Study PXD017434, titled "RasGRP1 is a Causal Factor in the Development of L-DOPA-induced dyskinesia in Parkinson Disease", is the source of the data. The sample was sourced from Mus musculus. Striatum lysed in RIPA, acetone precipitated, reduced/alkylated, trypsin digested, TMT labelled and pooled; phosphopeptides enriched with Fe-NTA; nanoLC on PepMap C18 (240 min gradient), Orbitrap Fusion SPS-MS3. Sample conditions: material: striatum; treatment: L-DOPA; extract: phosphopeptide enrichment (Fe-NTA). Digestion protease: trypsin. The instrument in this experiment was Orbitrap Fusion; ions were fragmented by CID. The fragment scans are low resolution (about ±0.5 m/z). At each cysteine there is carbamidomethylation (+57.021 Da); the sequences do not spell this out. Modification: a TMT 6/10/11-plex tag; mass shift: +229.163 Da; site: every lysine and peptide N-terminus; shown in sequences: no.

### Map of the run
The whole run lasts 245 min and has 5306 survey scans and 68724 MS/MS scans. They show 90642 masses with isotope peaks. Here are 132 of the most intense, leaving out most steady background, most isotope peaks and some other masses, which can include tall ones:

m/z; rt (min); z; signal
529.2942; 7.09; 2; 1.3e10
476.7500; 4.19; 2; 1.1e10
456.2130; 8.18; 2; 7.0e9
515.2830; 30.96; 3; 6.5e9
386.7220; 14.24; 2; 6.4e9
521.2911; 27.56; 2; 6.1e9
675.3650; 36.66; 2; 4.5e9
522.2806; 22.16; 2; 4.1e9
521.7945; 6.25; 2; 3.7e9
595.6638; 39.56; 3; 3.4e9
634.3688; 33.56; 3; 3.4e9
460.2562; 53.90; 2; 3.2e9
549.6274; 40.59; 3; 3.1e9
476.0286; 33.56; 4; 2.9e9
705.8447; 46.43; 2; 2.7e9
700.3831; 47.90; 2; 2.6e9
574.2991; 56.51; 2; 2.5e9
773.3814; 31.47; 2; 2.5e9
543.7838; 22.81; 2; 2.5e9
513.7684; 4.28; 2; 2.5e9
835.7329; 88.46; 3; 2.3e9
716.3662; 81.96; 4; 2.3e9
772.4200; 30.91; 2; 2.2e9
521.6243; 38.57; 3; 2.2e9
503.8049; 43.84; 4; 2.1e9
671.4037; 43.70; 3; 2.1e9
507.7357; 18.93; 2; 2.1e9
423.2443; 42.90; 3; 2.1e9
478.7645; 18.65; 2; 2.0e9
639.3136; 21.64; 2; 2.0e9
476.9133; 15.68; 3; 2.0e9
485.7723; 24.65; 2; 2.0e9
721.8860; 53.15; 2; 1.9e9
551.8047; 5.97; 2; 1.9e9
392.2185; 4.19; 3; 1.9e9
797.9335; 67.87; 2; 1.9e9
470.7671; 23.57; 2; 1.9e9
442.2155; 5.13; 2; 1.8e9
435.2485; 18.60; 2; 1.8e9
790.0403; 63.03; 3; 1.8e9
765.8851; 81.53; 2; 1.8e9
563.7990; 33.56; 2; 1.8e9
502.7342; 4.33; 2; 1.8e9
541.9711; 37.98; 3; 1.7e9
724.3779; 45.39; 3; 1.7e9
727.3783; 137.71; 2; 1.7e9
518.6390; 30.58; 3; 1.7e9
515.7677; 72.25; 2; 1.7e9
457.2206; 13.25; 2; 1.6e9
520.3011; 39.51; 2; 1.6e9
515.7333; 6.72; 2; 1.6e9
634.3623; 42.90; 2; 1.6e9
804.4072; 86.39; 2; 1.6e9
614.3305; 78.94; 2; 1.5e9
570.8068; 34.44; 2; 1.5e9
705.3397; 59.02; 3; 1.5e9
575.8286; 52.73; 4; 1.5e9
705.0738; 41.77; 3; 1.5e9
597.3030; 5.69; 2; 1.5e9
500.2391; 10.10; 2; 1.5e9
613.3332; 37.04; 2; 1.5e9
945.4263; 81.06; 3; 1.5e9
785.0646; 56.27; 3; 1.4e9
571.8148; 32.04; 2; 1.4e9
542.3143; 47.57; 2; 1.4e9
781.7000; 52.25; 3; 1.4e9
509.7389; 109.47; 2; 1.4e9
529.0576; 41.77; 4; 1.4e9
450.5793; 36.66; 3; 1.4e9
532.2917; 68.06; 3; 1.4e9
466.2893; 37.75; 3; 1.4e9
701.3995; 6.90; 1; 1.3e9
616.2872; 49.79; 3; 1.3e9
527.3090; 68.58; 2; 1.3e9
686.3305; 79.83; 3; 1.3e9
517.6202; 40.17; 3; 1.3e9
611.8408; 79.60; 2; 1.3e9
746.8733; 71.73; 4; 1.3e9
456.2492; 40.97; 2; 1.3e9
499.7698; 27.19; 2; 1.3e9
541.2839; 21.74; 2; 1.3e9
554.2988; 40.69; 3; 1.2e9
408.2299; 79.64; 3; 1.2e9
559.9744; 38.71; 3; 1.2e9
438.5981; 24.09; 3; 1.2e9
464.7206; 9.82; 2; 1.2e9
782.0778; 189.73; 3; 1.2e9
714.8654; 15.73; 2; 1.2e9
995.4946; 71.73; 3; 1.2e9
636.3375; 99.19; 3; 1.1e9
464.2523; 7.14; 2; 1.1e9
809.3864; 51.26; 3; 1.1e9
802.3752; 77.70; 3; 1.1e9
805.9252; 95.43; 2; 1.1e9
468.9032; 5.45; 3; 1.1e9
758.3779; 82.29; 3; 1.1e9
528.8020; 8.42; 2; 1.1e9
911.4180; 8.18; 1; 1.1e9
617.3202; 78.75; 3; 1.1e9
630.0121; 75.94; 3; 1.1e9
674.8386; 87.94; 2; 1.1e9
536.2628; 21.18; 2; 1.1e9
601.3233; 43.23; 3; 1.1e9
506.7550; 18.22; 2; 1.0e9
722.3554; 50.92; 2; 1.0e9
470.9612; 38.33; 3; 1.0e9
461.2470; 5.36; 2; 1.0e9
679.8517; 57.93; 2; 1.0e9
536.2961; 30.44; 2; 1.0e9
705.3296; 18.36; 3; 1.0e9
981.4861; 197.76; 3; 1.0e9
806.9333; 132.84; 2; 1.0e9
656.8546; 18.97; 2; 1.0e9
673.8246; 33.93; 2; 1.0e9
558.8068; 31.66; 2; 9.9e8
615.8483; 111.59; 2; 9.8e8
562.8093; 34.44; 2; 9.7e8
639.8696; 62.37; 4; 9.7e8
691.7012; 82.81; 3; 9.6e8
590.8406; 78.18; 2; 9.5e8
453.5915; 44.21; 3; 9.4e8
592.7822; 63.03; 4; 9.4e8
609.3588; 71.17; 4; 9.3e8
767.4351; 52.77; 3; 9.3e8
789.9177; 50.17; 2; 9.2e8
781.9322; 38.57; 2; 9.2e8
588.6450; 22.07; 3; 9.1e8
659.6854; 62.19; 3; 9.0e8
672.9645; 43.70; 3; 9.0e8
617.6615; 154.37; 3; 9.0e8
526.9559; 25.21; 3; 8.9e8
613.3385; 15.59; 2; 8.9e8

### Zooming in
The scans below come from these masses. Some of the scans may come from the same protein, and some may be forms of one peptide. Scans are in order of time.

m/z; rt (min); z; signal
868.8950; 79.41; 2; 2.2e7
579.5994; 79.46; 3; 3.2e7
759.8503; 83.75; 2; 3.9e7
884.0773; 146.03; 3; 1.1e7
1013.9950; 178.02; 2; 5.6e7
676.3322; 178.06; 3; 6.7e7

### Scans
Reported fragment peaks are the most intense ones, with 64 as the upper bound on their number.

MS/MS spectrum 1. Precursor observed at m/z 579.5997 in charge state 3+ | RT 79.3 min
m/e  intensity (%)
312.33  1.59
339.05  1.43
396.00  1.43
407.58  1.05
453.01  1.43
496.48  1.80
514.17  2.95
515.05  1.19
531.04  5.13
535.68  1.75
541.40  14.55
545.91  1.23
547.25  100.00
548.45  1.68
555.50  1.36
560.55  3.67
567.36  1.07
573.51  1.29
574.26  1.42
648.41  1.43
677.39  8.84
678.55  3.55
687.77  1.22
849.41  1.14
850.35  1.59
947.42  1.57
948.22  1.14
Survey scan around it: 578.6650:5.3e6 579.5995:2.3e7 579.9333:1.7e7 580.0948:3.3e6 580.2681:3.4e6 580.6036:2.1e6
Peak identities: 514.17: y4, 515.05: y4+i, 531.04: b7(2+), 547.25: precursor-H3PO4(3+), 560.55: b2, 677.39: y5, 678.55: y5+i
Peptide call: YS[Phospho]SVSNIYSDHR - 40%; alternatively YSS[Phospho]VSNIYSDHR - 35%; alternatively YSSVS[Phospho]NIYSDHR - 20%
Same sequence; the site is what is uncertain.
From: Protein bassoon (Bsn, O88737)

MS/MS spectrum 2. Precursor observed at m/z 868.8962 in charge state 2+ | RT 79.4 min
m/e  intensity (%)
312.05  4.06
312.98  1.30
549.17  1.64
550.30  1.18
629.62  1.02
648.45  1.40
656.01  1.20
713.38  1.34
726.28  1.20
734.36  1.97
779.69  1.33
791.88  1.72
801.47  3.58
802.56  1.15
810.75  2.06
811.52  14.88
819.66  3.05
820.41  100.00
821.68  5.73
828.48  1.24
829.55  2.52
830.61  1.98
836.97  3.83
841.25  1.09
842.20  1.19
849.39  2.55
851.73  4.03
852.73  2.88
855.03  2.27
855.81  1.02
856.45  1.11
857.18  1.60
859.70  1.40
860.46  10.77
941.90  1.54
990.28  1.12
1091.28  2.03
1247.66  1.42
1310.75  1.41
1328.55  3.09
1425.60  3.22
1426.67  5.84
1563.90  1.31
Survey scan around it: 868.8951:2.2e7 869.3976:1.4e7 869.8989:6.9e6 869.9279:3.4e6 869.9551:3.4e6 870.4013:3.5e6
Peak identities: 312.05: y2, 549.17: b3-H3PO4, 648.45: b4-H3PO4, 849.39: b6-H3PO4, 1425.60: b10
Peptide call: YSS[Phospho]VSNIYSDHR - 25%; alternatively YSSVSNIY[Phospho]SDHR - 25%; alternatively YSSVS[Phospho]NIYSDHR - 20%; alternatively YS[Phospho]SVSNIYSDHR - 10%
Same sequence; the site is what is uncertain.
From: Protein bassoon (Bsn, O88737), if the peptide is right

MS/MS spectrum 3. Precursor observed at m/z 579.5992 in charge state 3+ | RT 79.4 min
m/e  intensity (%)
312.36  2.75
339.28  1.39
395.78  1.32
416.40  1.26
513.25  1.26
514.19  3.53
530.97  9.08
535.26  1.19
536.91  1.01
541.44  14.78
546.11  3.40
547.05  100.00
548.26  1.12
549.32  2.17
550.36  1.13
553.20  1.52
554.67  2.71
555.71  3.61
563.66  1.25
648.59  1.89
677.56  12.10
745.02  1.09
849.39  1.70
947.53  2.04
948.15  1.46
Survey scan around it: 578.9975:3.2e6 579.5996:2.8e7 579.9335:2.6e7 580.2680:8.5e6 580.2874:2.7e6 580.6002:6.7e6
Peak identities: 312.36: y2, 514.19: y4, 530.97: b7(2+), 546.11: y9(2+), 547.05: precursor-H3PO4(3+), 549.32: b3-H3PO4, 677.56: y5, 947.53: b6
Peptide call: YSS[Phospho]VSNIYSDHR - 40%; alternatively YS[Phospho]SVSNIYSDHR - 30%; alternatively YSSVS[Phospho]NIYSDHR - 30%
Same sequence; the site is what is uncertain.
From: Protein bassoon (Bsn, O88737)

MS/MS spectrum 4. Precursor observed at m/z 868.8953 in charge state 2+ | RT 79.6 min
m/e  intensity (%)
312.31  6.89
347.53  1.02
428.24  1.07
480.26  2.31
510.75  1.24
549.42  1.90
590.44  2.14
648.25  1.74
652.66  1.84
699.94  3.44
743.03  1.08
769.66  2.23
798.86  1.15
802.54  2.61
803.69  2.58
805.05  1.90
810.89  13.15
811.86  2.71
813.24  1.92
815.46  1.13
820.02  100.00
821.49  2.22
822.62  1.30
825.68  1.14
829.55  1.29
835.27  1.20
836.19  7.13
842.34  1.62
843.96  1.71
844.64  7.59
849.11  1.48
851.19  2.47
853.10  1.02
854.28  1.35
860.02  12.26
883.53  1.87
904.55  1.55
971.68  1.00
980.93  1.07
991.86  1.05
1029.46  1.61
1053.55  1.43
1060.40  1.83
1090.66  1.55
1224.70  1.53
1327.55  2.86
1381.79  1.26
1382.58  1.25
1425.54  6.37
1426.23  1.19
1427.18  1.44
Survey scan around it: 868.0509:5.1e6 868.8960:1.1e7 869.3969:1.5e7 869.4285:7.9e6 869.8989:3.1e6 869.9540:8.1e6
Peak identities: 312.31: y2, 480.26: b2, 648.25: b4-H3PO4, 820.02: precursor-H3PO4(2+), 860.02: precursor-H2O(2+), 1425.54: b10
Peptide call: YSS[Phospho]VSNIYSDHR - 90%; alternatively YS[Phospho]SVSNIYSDHR - 5%
Same sequence; the site is what is uncertain.
From: Protein bassoon (Bsn, O88737)

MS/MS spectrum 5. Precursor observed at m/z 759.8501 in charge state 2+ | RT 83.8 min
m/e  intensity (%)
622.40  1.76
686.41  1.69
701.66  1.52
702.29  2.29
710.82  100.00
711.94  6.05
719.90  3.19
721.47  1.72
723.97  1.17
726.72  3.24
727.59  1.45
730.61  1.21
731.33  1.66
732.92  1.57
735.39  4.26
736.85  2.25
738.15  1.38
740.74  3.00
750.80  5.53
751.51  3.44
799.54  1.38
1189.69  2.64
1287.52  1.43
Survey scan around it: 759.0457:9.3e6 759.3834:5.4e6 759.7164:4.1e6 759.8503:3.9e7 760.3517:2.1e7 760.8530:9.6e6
Peak identities: 686.41: b4-H3PO4, 710.82: precursor-H3PO4(2+), 735.39: y7, 750.80: precursor-H2O(2+), 799.54: b5-H3PO4, 1189.69: b9-H3PO4, 1287.52: b9
Peptide call: HSYS[Phospho]LGFADGR - 45%; alternatively HS[Phospho]YSLGFADGR - 40%
Same sequence; the site is what is uncertain.
From: Protein bassoon (Bsn, O88737)

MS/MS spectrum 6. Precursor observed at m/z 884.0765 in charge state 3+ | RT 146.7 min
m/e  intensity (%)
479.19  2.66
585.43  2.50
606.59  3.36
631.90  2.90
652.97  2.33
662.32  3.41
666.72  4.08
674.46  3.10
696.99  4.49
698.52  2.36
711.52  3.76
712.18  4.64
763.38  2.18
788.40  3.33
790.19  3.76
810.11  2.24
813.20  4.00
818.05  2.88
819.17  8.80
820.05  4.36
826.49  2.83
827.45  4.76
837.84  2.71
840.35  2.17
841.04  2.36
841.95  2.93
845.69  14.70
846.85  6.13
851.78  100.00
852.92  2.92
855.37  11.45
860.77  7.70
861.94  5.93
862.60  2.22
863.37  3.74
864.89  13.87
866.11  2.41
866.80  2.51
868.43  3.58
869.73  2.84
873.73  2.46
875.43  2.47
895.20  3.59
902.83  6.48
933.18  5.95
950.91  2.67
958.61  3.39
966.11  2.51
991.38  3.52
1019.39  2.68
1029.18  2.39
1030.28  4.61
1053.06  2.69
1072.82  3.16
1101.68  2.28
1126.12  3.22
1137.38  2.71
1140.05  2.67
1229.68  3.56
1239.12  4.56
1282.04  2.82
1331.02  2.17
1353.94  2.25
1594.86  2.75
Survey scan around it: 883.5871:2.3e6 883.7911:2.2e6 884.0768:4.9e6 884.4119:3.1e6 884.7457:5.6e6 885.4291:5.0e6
Peak identities: 674.46: y5, 788.40: y6, 819.17: y14(2+), 826.49: b14-H3PO4(2+), 851.78: precursor-H3PO4(3+), 875.43: b14(2+), 958.61: y8, 1594.86: b13-H3PO4
Peptide call: LYSSMSDT[Phospho]NLAEAGLNYHAQR - 35%; alternatively LYSSMS[Phospho]DTNLAEAGLNYHAQR - 20%; alternatively LYSS[Phospho]MSDTNLAEAGLNYHAQR - 15%; alternatively LYS[Phospho]SMSDTNLAEAGLNYHAQR - 15%
Same sequence; the site is what is uncertain.
From: Protein bassoon (Bsn, O88737)

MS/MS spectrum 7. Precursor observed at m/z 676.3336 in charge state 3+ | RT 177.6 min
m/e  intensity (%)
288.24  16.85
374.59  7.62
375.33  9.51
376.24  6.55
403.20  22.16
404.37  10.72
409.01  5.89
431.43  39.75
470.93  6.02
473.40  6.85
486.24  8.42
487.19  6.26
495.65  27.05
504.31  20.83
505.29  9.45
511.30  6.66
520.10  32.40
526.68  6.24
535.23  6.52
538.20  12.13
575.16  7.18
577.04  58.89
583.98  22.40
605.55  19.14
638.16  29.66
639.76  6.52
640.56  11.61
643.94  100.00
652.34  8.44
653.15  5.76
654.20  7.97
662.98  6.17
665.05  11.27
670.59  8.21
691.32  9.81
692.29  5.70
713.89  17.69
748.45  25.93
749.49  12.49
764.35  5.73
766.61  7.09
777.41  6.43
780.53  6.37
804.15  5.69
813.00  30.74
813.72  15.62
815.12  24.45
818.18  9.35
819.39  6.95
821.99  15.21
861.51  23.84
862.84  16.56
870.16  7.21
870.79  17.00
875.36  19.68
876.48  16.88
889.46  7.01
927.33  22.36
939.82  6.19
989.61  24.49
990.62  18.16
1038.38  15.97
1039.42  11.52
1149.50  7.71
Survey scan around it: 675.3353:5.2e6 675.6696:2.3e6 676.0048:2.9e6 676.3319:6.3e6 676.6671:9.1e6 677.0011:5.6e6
Peak identities: 288.24: y2, 403.20: y3, 431.43: b6(2+), 470.93: y8-H3PO4(2+), 486.24: y4-H2O or b7-H2O(2+), 495.65: b7(2+), 504.31: y4, 505.29: y4+i, 520.10: y8(2+), 577.04: b8(2+), 583.98: y9(2+), 605.55: b9(2+), 640.56: y10(2+), 643.94: precursor-H3PO4(3+), 670.59: precursor-H2O(3+), 691.32: b4, 692.29: b4+i, 748.45: b5, 749.49: b5+i, 777.41: y7-H3PO4, 813.00: b12(2+), 818.18: y14(2+), 861.51: b6, 875.36: y7, 989.61: b7, 990.62: b7+i, 1038.38: y8, 1039.42: y8+i, 1149.50: y9-NH3
Peptide call: YLGQGLQYGS[Phospho]FTDLR - 95%
From: Protein bassoon (Bsn, O88737)

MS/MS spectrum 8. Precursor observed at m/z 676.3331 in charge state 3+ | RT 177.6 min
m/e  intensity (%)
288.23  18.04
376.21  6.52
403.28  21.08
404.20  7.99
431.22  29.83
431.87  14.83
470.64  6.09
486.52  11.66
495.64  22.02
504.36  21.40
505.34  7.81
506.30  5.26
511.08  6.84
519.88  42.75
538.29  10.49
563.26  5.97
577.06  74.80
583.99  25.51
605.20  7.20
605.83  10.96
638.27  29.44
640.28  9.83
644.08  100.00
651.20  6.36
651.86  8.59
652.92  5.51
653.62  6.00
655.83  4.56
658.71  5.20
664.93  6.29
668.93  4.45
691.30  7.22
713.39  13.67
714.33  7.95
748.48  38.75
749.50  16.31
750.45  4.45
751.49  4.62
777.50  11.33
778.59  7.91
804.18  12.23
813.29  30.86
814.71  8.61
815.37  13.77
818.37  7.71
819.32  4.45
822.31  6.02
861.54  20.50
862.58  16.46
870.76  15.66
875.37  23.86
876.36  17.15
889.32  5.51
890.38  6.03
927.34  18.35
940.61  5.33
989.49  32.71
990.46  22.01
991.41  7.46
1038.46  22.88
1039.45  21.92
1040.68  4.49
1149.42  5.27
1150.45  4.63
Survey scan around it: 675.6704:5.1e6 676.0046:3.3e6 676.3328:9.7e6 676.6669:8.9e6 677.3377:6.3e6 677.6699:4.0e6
Same precursor as scan 7 and at about the same time. Shared peaks include that scan's y2, y3, y4, y7, y8, y8(2+), y9(2+) and y10(2+).
Peak identities: 288.23: y2, 403.28: y3, 404.20: y3+i, 486.52: b7-H2O(2+), 495.64: b7(2+), 504.36: y4, 505.34: y4+i, 519.88: y8(2+), 563.26: b3, 577.06: b8(2+), 583.99: y9(2+), 640.28: y10(2+), 644.08: precursor-H3PO4(3+), 668.93: y11(2+), 691.30: b4, 713.39: b11-H3PO4(2+), 748.48: b5, 749.50: b5+i, 777.50: y7-H3PO4, 804.18: b12-H2O(2+), 813.29: b12(2+), 818.37: y6, 819.32: y6+i, 861.54: b6, 870.76: b13(2+), 875.37: y7, 876.36: y7+i, 927.34: b14(2+), 989.49: b7, 990.46: b7+i, 1038.46: y8
Peptide call: YLGQGLQYGS[Phospho]FTDLR - 90%; alternatively YLGQGLQYGSFT[Phospho]DLR - 5%
Same sequence; the site is what is uncertain.
From: Protein bassoon (Bsn, O88737)

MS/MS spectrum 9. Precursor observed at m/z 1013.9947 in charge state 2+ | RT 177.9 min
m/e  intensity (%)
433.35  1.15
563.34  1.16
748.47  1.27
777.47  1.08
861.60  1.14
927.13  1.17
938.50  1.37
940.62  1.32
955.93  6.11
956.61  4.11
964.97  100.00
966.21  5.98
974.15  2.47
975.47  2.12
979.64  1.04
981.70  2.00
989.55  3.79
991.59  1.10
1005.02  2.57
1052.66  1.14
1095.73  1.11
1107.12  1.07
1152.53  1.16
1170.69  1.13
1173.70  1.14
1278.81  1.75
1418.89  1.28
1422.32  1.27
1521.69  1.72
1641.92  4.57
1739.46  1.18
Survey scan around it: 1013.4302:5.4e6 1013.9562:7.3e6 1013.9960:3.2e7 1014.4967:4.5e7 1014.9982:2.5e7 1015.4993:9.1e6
Same neutral mass as scan 8, in a different charge state and at about the same time. Recurring here: scan 8's b3, b5 and b7.
Peak identities: 563.34: b3, 748.47: b5, 777.47: y7-H3PO4, 964.97: precursor-H3PO4(2+), 989.55: b7, 1005.02: precursor-H2O(2+), 1278.81: b10-H3PO4, 1641.92: b13-H3PO4
Peptide call: YLGQGLQYGS[Phospho]FTDLR - 80%; alternatively YLGQGLQYGSFT[Phospho]DLR - 20%
Same sequence; the site is what is uncertain.
From: Protein bassoon (Bsn, O88737)

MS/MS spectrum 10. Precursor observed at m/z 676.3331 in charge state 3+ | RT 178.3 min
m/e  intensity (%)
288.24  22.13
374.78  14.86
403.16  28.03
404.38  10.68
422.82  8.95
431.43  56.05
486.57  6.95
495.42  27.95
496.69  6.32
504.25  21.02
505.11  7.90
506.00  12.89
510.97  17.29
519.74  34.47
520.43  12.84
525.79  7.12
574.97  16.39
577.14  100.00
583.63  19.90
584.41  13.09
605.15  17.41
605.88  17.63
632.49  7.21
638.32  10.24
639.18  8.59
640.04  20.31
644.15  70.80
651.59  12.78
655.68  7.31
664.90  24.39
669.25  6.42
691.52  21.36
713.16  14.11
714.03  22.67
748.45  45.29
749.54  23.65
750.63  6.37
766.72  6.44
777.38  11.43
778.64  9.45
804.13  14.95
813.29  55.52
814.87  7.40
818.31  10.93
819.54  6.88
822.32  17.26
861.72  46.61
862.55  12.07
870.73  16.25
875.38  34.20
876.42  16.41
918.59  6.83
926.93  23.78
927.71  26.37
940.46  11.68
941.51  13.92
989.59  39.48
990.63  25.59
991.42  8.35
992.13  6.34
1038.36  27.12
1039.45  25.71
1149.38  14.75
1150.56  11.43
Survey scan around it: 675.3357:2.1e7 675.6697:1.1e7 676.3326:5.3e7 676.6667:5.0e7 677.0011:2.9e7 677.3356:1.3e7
The same precursor as scan 8. Shared peaks include that scan's y3, y4, y6, y7, y8, y8(2+), y9(2+) and y11(2+).
Peak identities: 288.24: y2, 403.16: y3, 431.43: b6(2+), 495.42: b7(2+), 504.25: y4, 505.11: y4+i, 519.74: y8(2+), 577.14: b8(2+), 583.63: y9(2+), 640.04: b10-H3PO4(2+), 644.15: precursor-H3PO4(3+), 669.25: y11(2+), 691.52: b4, 748.45: b5, 749.54: b5+i, 777.38: y7-H3PO4, 804.13: b12-H2O(2+), 813.29: b12(2+), 818.31: y6, 861.72: b13-H2O(2+) or b6, 870.73: b13(2+), 875.38: y7, 876.42: y7+i, 926.93: b14(2+), 940.46: y8-H3PO4, 989.59: b7, 990.63: b7+i, 1038.36: y8
Peptide call: YLGQGLQYGS[Phospho]FTDLR - 95%; alternatively YLGQGLQYGSFT[Phospho]DLR - 5%
Same sequence; the site is what is uncertain.
From: Protein bassoon (Bsn, O88737)

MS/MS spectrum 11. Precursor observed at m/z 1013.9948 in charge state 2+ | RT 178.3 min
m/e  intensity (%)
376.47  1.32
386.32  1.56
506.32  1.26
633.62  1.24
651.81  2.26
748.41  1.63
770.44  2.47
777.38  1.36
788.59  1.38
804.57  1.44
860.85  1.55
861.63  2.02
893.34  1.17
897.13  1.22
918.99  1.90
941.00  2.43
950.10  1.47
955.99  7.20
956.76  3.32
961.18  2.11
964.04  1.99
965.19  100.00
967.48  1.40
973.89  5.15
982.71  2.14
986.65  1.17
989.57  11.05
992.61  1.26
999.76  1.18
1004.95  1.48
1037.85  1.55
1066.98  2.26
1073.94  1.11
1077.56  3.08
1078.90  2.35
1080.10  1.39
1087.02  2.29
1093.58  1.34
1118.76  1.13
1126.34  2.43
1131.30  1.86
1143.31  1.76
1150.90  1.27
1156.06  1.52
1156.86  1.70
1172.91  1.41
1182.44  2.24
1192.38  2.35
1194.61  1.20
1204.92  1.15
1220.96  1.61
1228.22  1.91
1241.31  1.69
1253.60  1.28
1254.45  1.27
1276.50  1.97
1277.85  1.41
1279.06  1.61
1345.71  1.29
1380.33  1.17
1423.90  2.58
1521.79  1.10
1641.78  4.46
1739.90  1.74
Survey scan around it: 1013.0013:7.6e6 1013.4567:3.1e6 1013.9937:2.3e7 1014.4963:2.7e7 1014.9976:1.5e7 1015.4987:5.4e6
Peak identities: 861.63: b6, 965.19: precursor-H3PO4(2+), 989.57: b7, 1423.90: y13-H3PO4, 1641.78: b13-H3PO4
Peptide call: YLGQGLQYGS[Phospho]FTDLR - 75%; alternatively YLGQGLQYGSFT[Phospho]DLR - 20%
Same sequence; the site is what is uncertain.
From: Protein bassoon (Bsn, O88737)

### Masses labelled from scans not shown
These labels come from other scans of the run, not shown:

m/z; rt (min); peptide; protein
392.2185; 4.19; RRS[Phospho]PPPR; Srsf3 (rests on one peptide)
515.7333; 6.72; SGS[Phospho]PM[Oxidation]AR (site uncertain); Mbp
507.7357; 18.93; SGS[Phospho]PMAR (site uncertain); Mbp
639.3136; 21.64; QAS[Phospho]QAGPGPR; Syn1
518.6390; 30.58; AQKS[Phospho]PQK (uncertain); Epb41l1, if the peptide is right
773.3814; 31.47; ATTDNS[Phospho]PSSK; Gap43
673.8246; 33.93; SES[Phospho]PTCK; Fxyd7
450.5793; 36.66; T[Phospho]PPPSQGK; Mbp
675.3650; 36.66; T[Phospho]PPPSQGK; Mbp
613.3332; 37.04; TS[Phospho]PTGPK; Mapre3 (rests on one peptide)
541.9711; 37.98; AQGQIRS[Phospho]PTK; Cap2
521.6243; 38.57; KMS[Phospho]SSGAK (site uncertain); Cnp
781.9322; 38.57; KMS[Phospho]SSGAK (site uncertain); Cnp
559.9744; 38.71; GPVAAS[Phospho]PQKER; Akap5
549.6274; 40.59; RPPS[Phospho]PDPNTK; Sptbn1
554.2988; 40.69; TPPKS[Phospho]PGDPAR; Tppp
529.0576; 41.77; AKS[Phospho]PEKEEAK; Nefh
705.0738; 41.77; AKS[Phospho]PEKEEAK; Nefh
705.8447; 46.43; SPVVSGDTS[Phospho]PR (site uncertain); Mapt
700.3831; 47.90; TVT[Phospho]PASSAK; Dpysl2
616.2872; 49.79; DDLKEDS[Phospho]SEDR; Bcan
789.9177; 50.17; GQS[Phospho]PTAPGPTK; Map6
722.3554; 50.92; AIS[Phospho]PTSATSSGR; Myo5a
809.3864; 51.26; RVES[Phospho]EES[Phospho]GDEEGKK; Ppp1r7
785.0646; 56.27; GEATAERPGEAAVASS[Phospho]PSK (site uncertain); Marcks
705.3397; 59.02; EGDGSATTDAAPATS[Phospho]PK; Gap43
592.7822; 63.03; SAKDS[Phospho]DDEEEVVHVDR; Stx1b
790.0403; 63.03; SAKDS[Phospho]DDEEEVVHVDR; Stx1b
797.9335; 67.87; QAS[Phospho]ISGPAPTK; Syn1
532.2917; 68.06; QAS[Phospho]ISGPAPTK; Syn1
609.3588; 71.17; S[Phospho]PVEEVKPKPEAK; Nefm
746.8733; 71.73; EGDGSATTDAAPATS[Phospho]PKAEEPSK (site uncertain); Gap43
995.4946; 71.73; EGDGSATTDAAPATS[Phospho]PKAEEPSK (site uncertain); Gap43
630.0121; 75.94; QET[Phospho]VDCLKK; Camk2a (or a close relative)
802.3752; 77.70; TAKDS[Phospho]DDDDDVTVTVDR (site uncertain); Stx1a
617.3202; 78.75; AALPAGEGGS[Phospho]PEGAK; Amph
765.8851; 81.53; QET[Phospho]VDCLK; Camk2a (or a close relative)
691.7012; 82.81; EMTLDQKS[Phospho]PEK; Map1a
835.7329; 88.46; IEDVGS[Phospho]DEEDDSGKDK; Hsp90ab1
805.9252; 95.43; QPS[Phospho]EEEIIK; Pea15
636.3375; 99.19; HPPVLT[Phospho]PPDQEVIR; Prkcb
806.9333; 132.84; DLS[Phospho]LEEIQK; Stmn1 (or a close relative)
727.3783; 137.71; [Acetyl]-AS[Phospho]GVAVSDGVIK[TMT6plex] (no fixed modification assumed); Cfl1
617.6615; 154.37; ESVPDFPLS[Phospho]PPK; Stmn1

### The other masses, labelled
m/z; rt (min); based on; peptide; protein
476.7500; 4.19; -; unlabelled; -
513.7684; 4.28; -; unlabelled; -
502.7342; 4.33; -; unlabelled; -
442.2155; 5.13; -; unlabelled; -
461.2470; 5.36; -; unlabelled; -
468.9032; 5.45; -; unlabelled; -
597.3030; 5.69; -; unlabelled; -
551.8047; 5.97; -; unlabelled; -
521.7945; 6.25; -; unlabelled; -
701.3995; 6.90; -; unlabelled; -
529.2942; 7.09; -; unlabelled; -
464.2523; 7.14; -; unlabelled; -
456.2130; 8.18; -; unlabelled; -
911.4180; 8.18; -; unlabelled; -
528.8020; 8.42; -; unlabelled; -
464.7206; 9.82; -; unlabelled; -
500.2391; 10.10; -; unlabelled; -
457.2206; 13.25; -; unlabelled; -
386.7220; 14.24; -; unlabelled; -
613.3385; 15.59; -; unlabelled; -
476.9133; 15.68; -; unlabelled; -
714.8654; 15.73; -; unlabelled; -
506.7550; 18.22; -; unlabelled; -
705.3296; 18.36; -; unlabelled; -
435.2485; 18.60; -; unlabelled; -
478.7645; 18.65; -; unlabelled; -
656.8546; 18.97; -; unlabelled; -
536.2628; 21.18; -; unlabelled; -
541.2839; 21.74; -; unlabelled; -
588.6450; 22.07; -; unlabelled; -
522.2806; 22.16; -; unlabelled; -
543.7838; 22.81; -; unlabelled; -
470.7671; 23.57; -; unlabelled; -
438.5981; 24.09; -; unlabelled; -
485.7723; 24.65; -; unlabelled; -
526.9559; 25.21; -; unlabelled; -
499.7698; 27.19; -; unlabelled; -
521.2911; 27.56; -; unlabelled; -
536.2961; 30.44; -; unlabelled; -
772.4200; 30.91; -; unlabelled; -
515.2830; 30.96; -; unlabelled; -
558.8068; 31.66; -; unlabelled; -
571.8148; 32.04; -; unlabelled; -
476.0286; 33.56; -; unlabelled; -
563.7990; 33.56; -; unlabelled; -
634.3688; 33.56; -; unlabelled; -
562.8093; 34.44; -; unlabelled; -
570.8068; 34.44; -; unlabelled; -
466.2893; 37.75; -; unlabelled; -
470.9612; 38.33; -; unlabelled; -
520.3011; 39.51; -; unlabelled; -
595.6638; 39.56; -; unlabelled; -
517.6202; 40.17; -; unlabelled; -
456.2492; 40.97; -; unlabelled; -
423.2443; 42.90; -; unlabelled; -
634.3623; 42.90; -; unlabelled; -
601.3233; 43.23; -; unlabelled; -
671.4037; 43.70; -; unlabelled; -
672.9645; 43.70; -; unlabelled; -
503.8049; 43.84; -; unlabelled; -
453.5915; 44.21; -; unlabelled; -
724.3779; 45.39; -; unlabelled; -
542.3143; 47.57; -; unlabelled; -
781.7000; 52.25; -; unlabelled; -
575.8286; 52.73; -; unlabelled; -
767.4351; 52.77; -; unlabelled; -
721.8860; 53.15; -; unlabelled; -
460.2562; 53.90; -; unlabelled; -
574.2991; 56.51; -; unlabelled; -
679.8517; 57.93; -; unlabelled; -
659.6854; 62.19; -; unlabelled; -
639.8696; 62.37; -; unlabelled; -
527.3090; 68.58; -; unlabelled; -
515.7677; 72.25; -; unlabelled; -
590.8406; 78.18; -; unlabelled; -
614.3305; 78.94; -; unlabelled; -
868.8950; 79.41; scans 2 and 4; YSS[Phospho]VSNIYSDHR (site uncertain); Bsn
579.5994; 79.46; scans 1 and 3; YS[Phospho]SVSNIYSDHR (site uncertain); Bsn
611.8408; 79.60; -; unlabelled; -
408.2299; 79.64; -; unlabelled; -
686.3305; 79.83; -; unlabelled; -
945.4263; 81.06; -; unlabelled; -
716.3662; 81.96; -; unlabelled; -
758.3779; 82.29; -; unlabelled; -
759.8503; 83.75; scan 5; HSYS[Phospho]LGFADGR (site uncertain); Bsn
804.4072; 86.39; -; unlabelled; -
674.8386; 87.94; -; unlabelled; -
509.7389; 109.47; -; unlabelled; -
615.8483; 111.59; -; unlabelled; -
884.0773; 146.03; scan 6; LYSSMSDT[Phospho]NLAEAGLNYHAQR (site uncertain); Bsn
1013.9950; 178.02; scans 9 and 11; YLGQGLQYGS[Phospho]FTDLR (site uncertain); Bsn
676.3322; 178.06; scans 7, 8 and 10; YLGQGLQYGS[Phospho]FTDLR; Bsn
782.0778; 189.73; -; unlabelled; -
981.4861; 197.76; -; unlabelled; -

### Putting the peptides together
- Scans 1, 3, 4, 5, 6, 7, 8, 9, 10 and 11: 4 peptides of Protein bassoon (Bsn, O88737). These scans cover residues 1985-2005, 2026-2051 and 2066-2077 of its 3942 residues. Scan 2 may belong here too.